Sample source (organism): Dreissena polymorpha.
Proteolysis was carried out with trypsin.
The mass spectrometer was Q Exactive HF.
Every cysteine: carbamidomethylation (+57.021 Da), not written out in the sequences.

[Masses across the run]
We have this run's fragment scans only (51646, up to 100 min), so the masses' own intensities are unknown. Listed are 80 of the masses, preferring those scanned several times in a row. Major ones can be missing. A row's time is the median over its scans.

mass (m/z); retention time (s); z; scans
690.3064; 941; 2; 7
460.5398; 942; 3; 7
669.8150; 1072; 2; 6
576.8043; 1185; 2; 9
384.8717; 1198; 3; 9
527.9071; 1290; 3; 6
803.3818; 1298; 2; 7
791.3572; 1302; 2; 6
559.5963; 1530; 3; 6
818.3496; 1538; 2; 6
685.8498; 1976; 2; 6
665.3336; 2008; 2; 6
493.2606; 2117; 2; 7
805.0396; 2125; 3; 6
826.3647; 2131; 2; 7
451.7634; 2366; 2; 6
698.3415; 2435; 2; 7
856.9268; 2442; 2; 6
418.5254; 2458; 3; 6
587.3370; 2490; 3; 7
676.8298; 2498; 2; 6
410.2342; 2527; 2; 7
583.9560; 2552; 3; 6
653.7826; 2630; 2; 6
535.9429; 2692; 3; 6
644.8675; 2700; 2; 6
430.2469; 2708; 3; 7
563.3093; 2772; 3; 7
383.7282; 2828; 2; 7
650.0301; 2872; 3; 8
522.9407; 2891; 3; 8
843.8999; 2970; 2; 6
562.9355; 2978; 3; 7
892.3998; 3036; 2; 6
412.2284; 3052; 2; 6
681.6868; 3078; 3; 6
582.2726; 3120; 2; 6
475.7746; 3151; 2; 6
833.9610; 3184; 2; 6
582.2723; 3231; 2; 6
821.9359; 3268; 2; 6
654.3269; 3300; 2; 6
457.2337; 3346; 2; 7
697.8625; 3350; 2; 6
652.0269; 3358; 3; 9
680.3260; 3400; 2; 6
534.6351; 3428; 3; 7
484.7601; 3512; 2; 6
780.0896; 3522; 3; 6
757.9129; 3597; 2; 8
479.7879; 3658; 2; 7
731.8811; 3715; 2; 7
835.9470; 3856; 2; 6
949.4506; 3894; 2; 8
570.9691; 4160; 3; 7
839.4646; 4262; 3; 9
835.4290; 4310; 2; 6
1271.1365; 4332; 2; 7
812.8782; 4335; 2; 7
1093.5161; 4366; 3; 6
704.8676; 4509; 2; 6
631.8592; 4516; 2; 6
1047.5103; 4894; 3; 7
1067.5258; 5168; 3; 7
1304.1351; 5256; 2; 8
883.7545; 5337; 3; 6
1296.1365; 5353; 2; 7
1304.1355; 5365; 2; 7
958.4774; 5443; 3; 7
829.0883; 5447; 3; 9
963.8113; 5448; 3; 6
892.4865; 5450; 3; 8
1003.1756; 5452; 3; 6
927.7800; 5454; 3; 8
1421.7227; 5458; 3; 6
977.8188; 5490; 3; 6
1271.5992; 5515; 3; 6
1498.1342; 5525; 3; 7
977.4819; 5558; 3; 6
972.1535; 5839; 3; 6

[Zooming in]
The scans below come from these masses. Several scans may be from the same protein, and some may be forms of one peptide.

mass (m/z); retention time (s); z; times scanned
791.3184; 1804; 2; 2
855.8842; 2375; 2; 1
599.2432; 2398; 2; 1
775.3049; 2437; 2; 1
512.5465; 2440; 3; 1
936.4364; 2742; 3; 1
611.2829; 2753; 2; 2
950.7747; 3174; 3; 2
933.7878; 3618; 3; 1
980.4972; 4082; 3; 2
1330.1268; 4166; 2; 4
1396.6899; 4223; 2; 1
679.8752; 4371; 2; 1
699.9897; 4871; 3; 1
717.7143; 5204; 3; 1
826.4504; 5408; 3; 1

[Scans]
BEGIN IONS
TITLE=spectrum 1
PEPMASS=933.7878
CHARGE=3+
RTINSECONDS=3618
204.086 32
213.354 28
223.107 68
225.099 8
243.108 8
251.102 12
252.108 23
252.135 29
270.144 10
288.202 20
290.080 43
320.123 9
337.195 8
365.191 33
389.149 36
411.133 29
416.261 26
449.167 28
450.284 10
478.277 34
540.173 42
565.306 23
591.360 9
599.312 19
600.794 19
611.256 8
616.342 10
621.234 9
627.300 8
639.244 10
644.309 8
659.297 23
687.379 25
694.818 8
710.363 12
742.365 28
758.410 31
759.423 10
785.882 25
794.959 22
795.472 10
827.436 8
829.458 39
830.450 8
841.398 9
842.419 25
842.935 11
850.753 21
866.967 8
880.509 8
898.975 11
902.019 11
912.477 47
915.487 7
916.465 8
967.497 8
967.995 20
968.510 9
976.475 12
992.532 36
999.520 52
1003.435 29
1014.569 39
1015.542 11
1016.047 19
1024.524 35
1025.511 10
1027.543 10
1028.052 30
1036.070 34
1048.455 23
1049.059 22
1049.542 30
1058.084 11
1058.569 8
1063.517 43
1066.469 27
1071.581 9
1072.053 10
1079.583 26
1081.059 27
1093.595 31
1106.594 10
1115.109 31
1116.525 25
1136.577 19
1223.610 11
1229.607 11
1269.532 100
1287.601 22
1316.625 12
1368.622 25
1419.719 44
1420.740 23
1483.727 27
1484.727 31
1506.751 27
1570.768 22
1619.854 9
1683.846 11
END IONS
Top hit: unknown

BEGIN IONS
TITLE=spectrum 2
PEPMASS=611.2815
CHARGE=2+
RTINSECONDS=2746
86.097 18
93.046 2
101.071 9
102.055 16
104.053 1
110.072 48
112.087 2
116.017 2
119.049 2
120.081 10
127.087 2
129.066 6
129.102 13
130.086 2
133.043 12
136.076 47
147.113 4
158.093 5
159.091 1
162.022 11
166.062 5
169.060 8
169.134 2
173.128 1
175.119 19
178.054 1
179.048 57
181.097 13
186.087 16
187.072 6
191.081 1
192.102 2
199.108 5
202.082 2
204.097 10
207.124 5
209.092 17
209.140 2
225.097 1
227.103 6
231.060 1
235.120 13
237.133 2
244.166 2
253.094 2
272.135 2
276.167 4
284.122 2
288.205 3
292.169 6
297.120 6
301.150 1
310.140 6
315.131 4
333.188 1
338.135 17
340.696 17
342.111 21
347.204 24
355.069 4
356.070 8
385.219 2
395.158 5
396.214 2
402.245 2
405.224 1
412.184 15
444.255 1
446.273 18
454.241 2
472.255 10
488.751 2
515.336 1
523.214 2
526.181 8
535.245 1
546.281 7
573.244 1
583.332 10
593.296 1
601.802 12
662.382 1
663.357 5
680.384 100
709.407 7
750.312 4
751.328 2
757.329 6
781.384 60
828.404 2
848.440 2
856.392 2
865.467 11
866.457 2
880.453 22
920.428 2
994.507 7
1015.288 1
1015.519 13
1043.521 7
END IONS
Top hit: RDISPPDVYC - confident
Source protein: a variant or close relative of C-type lectin domain-containing protein (DPMN_099169, A0A9D4LF39)
Ions assigned: 86.10 (imm. L/I), 112.09 (imm. R-17), 133.04 (imm. C(cam)), 136.08 (imm. Y), 179.05 (y1), 272.14 (b2), 310.14 (int PPD), 342.11 (y2), 385.22 (b3), 444.26 (a4), 454.24 (b4-18), 472.26 (b4), 750.31 (y6), 781.38 (b7), 880.45 (b8), 1015.52 (a9), 1043.52 (b9)

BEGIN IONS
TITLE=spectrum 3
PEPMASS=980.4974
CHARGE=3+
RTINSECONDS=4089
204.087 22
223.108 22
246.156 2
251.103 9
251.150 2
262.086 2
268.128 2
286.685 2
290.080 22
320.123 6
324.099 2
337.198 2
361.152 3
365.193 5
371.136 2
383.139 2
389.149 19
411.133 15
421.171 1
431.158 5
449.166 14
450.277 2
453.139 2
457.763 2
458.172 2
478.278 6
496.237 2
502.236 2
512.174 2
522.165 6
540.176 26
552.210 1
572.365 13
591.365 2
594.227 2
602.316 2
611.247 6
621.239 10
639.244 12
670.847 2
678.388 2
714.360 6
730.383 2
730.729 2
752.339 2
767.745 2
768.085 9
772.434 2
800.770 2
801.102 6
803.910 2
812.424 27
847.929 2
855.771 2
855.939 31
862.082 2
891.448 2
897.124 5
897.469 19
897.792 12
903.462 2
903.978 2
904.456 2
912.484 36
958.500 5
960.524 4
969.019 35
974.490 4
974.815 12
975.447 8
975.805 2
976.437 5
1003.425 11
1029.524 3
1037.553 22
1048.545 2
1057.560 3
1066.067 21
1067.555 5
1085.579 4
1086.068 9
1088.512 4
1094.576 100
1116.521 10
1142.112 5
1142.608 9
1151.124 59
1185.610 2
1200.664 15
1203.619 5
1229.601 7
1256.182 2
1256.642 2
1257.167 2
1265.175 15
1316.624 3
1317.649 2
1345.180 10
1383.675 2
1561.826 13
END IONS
Top hit: unidentified

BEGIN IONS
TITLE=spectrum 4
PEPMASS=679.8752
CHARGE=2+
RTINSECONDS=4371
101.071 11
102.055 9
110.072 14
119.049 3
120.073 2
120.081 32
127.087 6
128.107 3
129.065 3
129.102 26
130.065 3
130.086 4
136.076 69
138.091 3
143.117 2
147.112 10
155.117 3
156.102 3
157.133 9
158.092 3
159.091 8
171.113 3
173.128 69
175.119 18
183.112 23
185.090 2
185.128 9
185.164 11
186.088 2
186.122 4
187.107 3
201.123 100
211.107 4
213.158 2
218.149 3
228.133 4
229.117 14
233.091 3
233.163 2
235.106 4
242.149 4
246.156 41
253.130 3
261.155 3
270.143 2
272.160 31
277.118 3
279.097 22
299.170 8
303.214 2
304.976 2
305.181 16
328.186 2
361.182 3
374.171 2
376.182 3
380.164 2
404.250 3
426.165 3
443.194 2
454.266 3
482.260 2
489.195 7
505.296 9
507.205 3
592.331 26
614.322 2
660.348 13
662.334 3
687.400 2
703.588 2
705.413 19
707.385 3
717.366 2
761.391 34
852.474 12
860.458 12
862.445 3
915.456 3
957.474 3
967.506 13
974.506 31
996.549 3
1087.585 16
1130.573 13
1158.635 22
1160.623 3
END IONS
Top hit: TVALNVTWIDAR - confident
Source protein: C-type lectin domain-containing protein (DPMN_099169, A0A9D4LF39)
Ions assigned: 143.12 (int VA-28), 157.13 (int AL-28), 158.09 (y1-17), 159.09 (imm. W), 171.11 (int VA), 173.13 (a2), 175.12 (y1), 183.11 (b2-18), 185.13 (int AL), 201.12 (b2), 228.13 (int LN), 229.12 (int ID), 246.16 (y2), 272.16 (b3), 299.17 (int ALN), 361.18 (y3), 482.26 (b5-17), 660.35 (y5), 761.39 (y6), 860.46 (y7), 957.47 (y8-17), 974.51 (y8), 1087.59 (y9), 1158.64 (y10)

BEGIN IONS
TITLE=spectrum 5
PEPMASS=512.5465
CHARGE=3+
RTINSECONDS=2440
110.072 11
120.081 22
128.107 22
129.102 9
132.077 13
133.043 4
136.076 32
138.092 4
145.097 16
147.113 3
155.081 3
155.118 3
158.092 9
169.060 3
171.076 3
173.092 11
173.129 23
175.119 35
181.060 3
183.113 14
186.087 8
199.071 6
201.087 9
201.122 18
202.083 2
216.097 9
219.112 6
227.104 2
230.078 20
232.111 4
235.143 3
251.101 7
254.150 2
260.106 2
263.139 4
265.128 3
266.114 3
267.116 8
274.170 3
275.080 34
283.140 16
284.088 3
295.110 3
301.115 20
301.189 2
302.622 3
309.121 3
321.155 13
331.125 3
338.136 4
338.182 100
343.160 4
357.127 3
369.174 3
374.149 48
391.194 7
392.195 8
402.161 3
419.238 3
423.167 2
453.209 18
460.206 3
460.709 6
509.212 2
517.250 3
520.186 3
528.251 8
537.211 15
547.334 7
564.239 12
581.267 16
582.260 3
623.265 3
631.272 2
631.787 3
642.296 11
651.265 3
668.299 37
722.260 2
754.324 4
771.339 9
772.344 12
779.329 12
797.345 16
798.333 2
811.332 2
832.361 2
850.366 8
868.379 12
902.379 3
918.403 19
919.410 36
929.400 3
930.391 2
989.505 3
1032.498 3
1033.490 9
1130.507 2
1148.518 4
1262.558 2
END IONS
Top hit: NCVYMAESQDYR - confident
Source protein: a variant or close relative of C-type lectin domain-containing protein (DPMN_099169, A0A9D4LF39)
Ions assigned: 133.04 (imm. C(cam)), 136.08 (imm. Y), 158.09 (y1-17), 173.09 (int AE-28), 175.12 (y1), 201.09 (int AE), 216.10 (int SQ), 232.11 (int CV-28), 235.14 (int VY-28), 260.11 (int CV), 263.14 (int VY), 267.12 (int YM-28), 275.08 (b2), 295.11 (int YM), 321.16 (y2-17), 331.13 (int SQD), 338.18 (y2), 357.13 (b3-17), 374.15 (b3), 423.17 (int CVY), 453.21 (y3), 520.19 (b4-17), 537.21 (b4), 564.24 (y4-17), 581.27 (y4), 631.27 (y10(2+)), 668.30 (y5), 722.26 (b6-17), 779.33 (y6-18), 797.35 (y6), 850.37 (y7-18), 868.38 (y7)

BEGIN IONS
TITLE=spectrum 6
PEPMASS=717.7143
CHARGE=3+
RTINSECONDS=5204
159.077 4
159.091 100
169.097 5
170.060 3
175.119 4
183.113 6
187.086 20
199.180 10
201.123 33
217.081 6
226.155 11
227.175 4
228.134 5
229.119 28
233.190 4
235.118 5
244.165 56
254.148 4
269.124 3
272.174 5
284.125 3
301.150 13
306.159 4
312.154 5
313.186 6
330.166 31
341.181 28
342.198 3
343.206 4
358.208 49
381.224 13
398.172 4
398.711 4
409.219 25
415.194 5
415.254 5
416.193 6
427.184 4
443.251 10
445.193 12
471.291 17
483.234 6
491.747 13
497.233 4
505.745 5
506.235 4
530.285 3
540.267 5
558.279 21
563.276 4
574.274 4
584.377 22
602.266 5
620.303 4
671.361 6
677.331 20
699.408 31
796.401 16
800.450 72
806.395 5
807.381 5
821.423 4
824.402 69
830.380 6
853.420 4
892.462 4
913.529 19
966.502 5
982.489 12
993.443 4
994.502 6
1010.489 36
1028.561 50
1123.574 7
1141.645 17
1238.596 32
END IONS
Top hit: GTIHPGNFWLDITDLLNPK - confident
Source protein: a variant or close relative of C-type lectin domain-containing protein (DPMN_099169, A0A9D4LF39)
Ions assigned: 159.08 (b2), 159.09 (imm. W), 199.18 (int LL-28), 201.12 (int LD-28), 217.08 (int TD), 226.16 (y2-18), 227.18 (int LL), 228.13 (int LN), 229.12 (int LD), 235.12 (int HP), 244.17 (y2), 254.15 (b3-18), 269.12 (int PGN), 330.17 (b7-18(2+)), 341.18 (y3-17), 358.21 (y3), 381.22 (a4), 409.22 (b4), 415.19 (int WLD), 416.19 (int PGNF), 443.25 (int LDIT), 445.19 (int DITD), 471.29 (y4), 497.23 (b9-17(2+)), 505.75 (b9(2+)), 584.38 (y5), 677.33 (b7), 699.41 (y6), 800.45 (y7), 806.40 (b8-18), 807.38 (b8-17), 824.40 (b8), 913.53 (y8), 982.49 (a9), 994.50 (b18-17(2+)), 1010.49 (b9), 1028.56 (y9), 1123.57 (b10), 1141.65 (y10), 1238.60 (b11)

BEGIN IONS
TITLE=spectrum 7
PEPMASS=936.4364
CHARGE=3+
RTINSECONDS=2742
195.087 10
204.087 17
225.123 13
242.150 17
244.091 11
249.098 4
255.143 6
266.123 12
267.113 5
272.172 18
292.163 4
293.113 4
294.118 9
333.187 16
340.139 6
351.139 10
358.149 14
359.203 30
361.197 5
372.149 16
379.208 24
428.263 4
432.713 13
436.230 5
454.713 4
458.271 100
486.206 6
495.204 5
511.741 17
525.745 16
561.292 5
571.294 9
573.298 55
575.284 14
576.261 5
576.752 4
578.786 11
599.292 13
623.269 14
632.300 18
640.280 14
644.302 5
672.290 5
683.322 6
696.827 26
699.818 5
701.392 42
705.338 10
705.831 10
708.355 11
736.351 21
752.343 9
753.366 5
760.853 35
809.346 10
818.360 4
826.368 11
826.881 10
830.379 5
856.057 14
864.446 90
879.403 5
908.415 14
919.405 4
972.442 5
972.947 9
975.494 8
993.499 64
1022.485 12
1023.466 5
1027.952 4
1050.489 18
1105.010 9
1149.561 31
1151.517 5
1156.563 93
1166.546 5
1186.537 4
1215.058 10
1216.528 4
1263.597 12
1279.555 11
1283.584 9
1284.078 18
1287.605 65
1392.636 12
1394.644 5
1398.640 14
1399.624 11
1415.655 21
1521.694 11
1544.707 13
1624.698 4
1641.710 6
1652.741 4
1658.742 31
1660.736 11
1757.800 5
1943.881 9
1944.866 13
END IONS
Top hit: IQHGYHQWVNEQMYEYKDVSPR - confident
Source protein: a variant or close relative of C-type lectin domain-containing protein (DPMN_099169, A0A9D4LF39)
Ions assigned: 195.09 (int HG), 225.12 (b2-17), 242.15 (b2), 244.09 (int NE), 255.14 (y2-17), 266.12 (int QH), 272.17 (y2), 292.16 (int YK), 293.11 (int YE), 358.15 (int HGY), 359.20 (y3), 361.20 (b3-18), 372.15 (int NEQ), 379.21 (b3), 432.71 (b7(2+)), 436.23 (b4), 458.27 (y4), 486.21 (int QHGY), 525.75 (b8(2+)), 571.29 (a5), 573.30 (y5), 575.28 (b9(2+)), 578.79 (y9(2+)), 599.29 (b5), 632.30 (b10(2+)), 644.30 (y10(2+)), 696.83 (b11(2+)), 699.82 (y11-17(2+)), 701.39 (y6), 708.36 (a6), 736.35 (b6), 752.34 (b12-17(2+)), 760.85 (b12(2+)), 826.37 (b13(2+)), 856.06 (y20(3+)), 864.45 (y7), 879.40 (y14(2+)), 972.44 (b15(2+)), 972.95 (b15(2+) isotope), 975.49 (y8-18), 993.50 (y8), 1027.95 (y16-17(2+)), 1050.49 (b8), 1105.01 (y17(2+)), 1149.56 (b9), 1156.56 (y9), 1186.54 (y18(2+)), 1215.06 (y19(2+)), 1216.53 (b19-17(2+)), 1263.60 (b10), 1283.58 (y20(2+)), 1284.08 (y20(2+) isotope), 1287.61 (y10), 1392.64 (b11), 1398.64 (y11-17), 1415.66 (y11), 1544.71 (y12), 1641.71 (y13-17), 1658.74 (y13), 1757.80 (y14)

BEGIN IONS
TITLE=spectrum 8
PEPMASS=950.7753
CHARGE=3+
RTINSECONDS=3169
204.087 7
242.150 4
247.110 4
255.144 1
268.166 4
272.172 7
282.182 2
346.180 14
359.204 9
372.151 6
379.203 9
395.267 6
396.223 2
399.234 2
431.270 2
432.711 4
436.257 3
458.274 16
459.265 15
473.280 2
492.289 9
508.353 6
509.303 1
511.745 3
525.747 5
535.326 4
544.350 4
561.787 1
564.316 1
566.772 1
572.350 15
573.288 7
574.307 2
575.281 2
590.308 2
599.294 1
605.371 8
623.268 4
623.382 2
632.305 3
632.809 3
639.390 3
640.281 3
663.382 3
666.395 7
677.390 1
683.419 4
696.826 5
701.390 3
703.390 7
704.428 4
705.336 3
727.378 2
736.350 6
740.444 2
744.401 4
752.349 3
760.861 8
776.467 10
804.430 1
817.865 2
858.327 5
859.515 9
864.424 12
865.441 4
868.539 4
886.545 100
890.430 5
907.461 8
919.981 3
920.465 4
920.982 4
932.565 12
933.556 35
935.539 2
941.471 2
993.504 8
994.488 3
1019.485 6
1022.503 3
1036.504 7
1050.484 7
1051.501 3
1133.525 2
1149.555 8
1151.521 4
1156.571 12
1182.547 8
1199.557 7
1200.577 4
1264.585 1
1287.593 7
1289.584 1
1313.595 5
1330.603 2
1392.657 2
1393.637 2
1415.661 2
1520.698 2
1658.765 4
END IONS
Compared with scan 7, the neutral mass is about 43.02 Da heavier. The peaks in common include scan 7's b10(2+), b11, b11(2+), b12(2+), y2, y3, y4 and y5. Shifted by that mass: scan 7's y6 to 744.40, y7 to 907.46, y8 to 1036.50, y9 to 1199.56, y10 to 1330.60.
Top hit: IQHGYHQWVNEQMYEYK[+43.0058]DVSPR - probable
Source protein: a variant or close relative of C-type lectin domain-containing protein (DPMN_099169, A0A9D4LF39)
Ions assigned: 242.15 (b2), 255.14 (y2-17), 272.17 (y2), 359.20 (y3), 372.15 (int NEQ), 379.20 (b3), 432.71 (b7(2+)), 458.27 (y4), 525.75 (b8(2+)), 566.77 (b9-17(2+)), 573.29 (y5), 575.28 (b9(2+)), 599.29 (b5), 632.31 (b10(2+)), 632.81 (b10(2+) isotope), 696.83 (b11(2+)), 727.38 (y6-17), 736.35 (b6), 744.40 (y6), 752.35 (b12-17(2+)), 760.86 (b12(2+)), 817.87 (b13-17(2+)), 864.42 (b7), 890.43 (y7-17), 907.46 (y7), 1019.49 (y8-17), 1036.50 (y8), 1050.48 (b8), 1149.56 (b9), 1182.55 (y9-17), 1199.56 (y9), 1313.60 (y10-17), 1330.60 (y10), 1392.66 (b11), 1520.70 (b12)

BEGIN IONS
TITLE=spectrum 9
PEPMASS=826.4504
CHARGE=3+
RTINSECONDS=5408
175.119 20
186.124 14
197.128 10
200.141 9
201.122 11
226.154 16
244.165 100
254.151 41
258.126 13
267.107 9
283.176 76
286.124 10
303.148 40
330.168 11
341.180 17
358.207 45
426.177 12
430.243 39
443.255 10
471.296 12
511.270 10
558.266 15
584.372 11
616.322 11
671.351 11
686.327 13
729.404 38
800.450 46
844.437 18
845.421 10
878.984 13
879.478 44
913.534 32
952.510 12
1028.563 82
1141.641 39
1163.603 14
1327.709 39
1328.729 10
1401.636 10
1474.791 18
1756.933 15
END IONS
Top hit: TNSGTIFPGKFWLDITDLLNPK - probable
Source protein: a variant or close relative of C-type lectin domain-containing protein (DPMN_099169, A0A9D4LF39)
Ions assigned: 186.12 (int GK), 226.15 (y2-18), 244.17 (y2), 283.18 (int PGK), 330.17 (int DIT), 341.18 (y3-17), 358.21 (y3), 430.24 (int FPGK), 471.30 (y4), 584.37 (y5), 616.32 (int PGKFW), 729.40 (int PGKFWL), 800.45 (y7), 878.98 (y15(2+)), 913.53 (y8), 952.51 (y16(2+)), 1028.56 (y9), 1141.64 (y10), 1327.71 (y11), 1474.79 (y12), 1756.93 (y15)

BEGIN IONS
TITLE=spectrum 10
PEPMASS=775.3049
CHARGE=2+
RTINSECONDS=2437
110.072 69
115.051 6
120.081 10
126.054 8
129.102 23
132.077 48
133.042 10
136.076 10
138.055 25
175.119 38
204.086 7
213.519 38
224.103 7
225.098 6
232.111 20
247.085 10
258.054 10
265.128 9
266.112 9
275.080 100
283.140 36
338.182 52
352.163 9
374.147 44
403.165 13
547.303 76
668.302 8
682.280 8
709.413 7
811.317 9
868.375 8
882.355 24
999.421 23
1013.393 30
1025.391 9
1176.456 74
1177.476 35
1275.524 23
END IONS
Top hit: NCVYM[+15.9949]S[-18.0106]ESQDYR - possible; NCVYM[+15.9949]SE[-18.0106]SQDYR - unlikely; NCVYM[+15.9949]SES[-18.0106]QDYR - unlikely; NCVYM[+15.9949]SESQD[-18.0106]YR - unlikely
Source protein: a variant or close relative of C-type lectin domain-containing protein (DPMN_099169, A0A9D4LF39)
Ions assigned (first sequence): 133.04 (imm. C(cam)), 136.08 (imm. Y), 175.12 (y1), 247.09 (a2), 258.05 (b2-17), 275.08 (b2), 338.18 (y2), 374.15 (b3), 668.30 (y5), 1013.39 (y8), 1176.46 (y9), 1275.52 (y10)

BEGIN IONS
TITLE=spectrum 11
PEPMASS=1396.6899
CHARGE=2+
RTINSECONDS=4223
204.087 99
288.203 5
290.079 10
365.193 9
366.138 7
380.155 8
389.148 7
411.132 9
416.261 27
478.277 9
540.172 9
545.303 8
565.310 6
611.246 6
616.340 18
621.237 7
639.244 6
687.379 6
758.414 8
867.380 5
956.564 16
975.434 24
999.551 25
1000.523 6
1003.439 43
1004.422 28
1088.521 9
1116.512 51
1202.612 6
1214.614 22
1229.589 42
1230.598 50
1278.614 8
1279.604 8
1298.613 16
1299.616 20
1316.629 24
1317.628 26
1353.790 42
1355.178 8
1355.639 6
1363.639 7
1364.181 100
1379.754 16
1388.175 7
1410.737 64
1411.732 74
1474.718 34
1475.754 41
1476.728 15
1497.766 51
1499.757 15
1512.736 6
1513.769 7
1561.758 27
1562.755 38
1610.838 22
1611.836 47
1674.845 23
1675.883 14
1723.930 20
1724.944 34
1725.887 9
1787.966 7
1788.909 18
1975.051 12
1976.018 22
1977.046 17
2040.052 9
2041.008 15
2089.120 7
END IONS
Top hit: SYCEVLGGHLLSPVSQSM[+15.9949]AAAAEGALR isolated at M+2 - confident
Source protein: a variant or close relative of C-type lectin domain-containing protein (DPMN_099169, A0A9D4LF39)
Ions assigned: 288.20 (y2), 365.19 (int LGGH), 389.15 (int CEV), 411.13 (b3), 416.26 (y4), 540.17 (b4), 545.30 (y5), 611.25 (a5), 616.34 (y6), 621.24 (b5-18), 639.24 (b5), 687.38 (y7), 758.41 (y8), 975.43 (a9), 1003.44 (b9), 1088.52 (a10), 1116.51 (b10), 1214.61 (y13-64), 1229.59 (b11), 1230.60 (b11 isotope), 1278.61 (y13), 1298.61 (b12-18), 1299.62 (b26-18(2+)), 1316.63 (b12), 1317.63 (b12 isotope), 1410.74 (y15-64), 1411.73 (y15-64 isotope), 1474.72 (y15), 1497.77 (y16-64), 1512.74 (b14), 1561.76 (y16), 1562.76 (y16 isotope), 1610.84 (y17-64), 1611.84 (y17-64 isotope), 1674.85 (y17), 1723.93 (y18-64), 1724.94 (y18-64 isotope)

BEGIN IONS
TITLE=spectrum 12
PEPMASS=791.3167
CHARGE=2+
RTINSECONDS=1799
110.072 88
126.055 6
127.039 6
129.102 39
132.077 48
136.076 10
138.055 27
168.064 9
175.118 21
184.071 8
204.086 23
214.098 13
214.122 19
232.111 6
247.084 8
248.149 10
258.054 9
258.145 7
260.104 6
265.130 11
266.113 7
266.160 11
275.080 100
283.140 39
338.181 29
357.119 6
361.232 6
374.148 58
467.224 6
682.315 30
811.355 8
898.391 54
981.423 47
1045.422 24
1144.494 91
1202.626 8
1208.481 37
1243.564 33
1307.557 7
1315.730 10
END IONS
Top hit: no reliable match

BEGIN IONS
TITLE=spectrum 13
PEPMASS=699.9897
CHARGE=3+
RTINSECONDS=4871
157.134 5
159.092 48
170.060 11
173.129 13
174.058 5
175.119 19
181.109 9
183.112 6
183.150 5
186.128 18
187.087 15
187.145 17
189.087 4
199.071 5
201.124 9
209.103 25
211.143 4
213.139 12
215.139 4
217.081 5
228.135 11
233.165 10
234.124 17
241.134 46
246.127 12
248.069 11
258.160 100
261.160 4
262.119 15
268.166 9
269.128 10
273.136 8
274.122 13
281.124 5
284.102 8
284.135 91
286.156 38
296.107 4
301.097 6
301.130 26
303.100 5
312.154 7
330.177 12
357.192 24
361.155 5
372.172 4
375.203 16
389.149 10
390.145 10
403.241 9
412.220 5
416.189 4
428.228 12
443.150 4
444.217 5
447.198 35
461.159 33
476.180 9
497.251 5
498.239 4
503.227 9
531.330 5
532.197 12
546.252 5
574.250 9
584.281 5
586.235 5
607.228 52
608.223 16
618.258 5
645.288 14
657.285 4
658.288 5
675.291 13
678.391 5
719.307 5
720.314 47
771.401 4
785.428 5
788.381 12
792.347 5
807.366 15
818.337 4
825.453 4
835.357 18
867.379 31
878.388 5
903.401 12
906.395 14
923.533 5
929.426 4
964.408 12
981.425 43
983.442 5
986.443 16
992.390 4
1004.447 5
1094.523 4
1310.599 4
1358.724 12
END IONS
Top hit: WVAASCVETINFLCYHAG - confident
Source protein: a variant or close relative of C-type lectin domain-containing protein (DPMN_099169, A0A9D4LF39)
Ions assigned: 159.09 (imm. W), 181.11 (int HA-28), 187.15 (int TI-28), 209.10 (int HA), 215.14 (int TI), 228.14 (int IN), 233.17 (int FL-28), 234.12 (int NF-28), 246.13 (int LC-28), 248.07 (int SC), 258.16 (a2), 261.16 (int FL), 262.12 (int NF), 273.14 (int YH-28), 274.12 (int LC), 284.14 (y3), 286.16 (b2), 301.13 (int YH), 357.19 (b3), 375.20 (int INF), 389.15 (int CVE), 390.15 (int AASC), 428.23 (b4), 447.20 (y4), 461.16 (int CYH), 476.18 (int SCVE), 497.25 (b5-18), 532.20 (int CYHA), 607.23 (y5), 657.29 (b6-18), 675.29 (b6), 720.31 (y6), 792.35 (y13(2+)), 867.38 (y7), 903.40 (b8), 981.43 (y8), 986.44 (b9-18), 1004.45 (b9)

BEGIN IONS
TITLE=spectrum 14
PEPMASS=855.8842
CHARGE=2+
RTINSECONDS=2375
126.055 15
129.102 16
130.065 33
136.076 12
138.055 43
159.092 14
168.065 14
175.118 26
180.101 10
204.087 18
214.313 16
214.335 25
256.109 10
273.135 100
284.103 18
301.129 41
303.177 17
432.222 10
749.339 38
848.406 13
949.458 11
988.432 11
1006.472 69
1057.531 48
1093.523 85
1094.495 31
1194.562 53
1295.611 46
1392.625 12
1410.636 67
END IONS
Top hit: NWDTTSGTVTSEEGAR - confident
Source protein: a variant or close relative of C-type lectin domain-containing protein (DPMN_099169, A0A9D4LF39)
Ions assigned: 159.09 (imm. W), 175.12 (y1), 273.14 (a2), 284.10 (b2-17), 301.13 (b2), 303.18 (y3), 432.22 (y4), 749.34 (y7), 848.41 (y8), 949.46 (y9), 1006.47 (y10), 1093.52 (y11), 1194.56 (y12), 1295.61 (y13), 1392.63 (y14-18), 1410.64 (y14)

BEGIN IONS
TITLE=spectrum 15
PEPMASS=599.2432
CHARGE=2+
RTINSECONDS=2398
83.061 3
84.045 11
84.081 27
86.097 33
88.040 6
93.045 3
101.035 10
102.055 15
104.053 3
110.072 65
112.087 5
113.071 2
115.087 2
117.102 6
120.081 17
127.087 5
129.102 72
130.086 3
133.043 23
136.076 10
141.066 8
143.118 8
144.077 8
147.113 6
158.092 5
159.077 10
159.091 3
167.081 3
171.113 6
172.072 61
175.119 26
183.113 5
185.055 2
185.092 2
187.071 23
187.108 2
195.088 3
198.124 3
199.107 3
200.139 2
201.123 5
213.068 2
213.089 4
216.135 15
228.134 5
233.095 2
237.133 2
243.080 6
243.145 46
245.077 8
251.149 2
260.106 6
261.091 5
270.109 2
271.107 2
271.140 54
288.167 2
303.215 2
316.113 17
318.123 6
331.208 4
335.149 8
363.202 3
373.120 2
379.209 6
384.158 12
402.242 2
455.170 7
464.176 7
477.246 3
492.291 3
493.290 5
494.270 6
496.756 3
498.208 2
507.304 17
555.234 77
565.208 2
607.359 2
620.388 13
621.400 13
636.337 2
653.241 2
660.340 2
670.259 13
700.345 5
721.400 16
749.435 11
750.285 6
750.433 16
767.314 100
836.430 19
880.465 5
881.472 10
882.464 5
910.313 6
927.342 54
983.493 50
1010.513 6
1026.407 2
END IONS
Top hit: [+43.0058]-GAVCPDGYCR - probable
Source protein: C-type lectin domain-containing protein (DPMN_099169, A0A9D4LF39)
Ions assigned: 88.04 (imm. D), 101.04 (b1), 112.09 (imm. R-17), 133.04 (imm. C(cam)), 136.08 (imm. Y), 143.12 (int AV-28), 144.08 (a2), 158.09 (y1-17), 171.11 (int AV), 172.07 (b2), 175.12 (y1), 243.15 (a3), 260.11 (int VC), 270.11 (int PDG), 271.14 (b3), 318.12 (y2-17), 335.15 (y2), 373.12 (int CPD), 384.16 (y6(2+)), 455.17 (y7-18(2+)), 464.18 (y7(2+)), 498.21 (y3), 555.23 (y4), 670.26 (y5), 750.29 (y6-17), 767.31 (y6), 910.31 (y7-17), 927.34 (y7), 1026.41 (y8)

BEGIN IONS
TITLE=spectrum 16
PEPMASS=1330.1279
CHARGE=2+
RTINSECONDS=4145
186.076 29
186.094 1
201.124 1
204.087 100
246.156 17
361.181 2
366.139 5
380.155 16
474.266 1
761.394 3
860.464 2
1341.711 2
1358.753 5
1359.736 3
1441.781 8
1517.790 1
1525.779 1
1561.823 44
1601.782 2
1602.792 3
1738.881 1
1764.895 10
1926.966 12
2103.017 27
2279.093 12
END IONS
Top hit: TVALNVTWIDAR, glycosylated (about 1298 Da of glycan, composition uncertain), taking the precursor as the M+2 isotope peak - probable
Source protein: C-type lectin domain-containing protein (DPMN_099169, A0A9D4LF39)
Ions assigned: 186.08 (HexNAc-H2O), 201.12 (b2), 204.09 (HexNAc), 246.16 (y2), 361.18 (y3), 366.14 (HexHexNAc), 474.27 (y4), 761.39 (y6), 860.46 (y7), 1358.75 (Y0), 1561.82 (Y1), 1764.90 (Y2), 1926.97 (Y3)

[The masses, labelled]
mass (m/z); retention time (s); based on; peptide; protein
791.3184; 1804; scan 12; unassigned; -
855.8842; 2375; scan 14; NWDTTSGTVTSEEGAR; a variant or close relative of C-type lectin domain-containing protein (A0A9D4LF39)
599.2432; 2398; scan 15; [+43.0058]-GAVCPDGYCR; C-type lectin domain-containing protein (A0A9D4LF39)
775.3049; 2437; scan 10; NCVYM[+15.9949]S[-18.0106]ESQDYR (site uncertain); a variant or close relative of C-type lectin domain-containing protein (A0A9D4LF39)
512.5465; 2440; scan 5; NCVYMAESQDYR; a variant or close relative of C-type lectin domain-containing protein (A0A9D4LF39)
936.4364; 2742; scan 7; IQHGYHQWVNEQMYEYKDVSPR; a variant or close relative of C-type lectin domain-containing protein (A0A9D4LF39)
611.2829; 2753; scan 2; RDISPPDVYC; a variant or close relative of C-type lectin domain-containing protein (A0A9D4LF39)
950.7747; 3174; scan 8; IQHGYHQWVNEQMYEYK[+43.0058]DVSPR; a variant or close relative of C-type lectin domain-containing protein (A0A9D4LF39)
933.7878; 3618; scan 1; unassigned; -
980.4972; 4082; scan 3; unassigned; -
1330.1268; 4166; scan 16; TVALNVTWIDAR carrying about 1298 Da of N-glycan of unsettled composition, taking the precursor as the M+2 isotope peak; C-type lectin domain-containing protein (A0A9D4LF39)
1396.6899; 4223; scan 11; SYCEVLGGHLLSPVSQSM[+15.9949]AAAAEGALR isolated at M+2; a variant or close relative of C-type lectin domain-containing protein (A0A9D4LF39)
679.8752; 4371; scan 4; TVALNVTWIDAR; C-type lectin domain-containing protein (A0A9D4LF39)
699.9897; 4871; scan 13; WVAASCVETINFLCYHAG; a variant or close relative of C-type lectin domain-containing protein (A0A9D4LF39)
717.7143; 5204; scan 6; GTIHPGNFWLDITDLLNPK; a variant or close relative of C-type lectin domain-containing protein (A0A9D4LF39)
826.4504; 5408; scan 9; TNSGTIFPGKFWLDITDLLNPK; a variant or close relative of C-type lectin domain-containing protein (A0A9D4LF39)

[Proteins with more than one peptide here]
- Scans 2, 4, 5, 6, 7, 8, 9, 10, 11, 13, 14, 15 and 16: 11 peptides of C-type lectin domain-containing protein (DPMN_099169, A0A9D4LF39) or of its close relatives.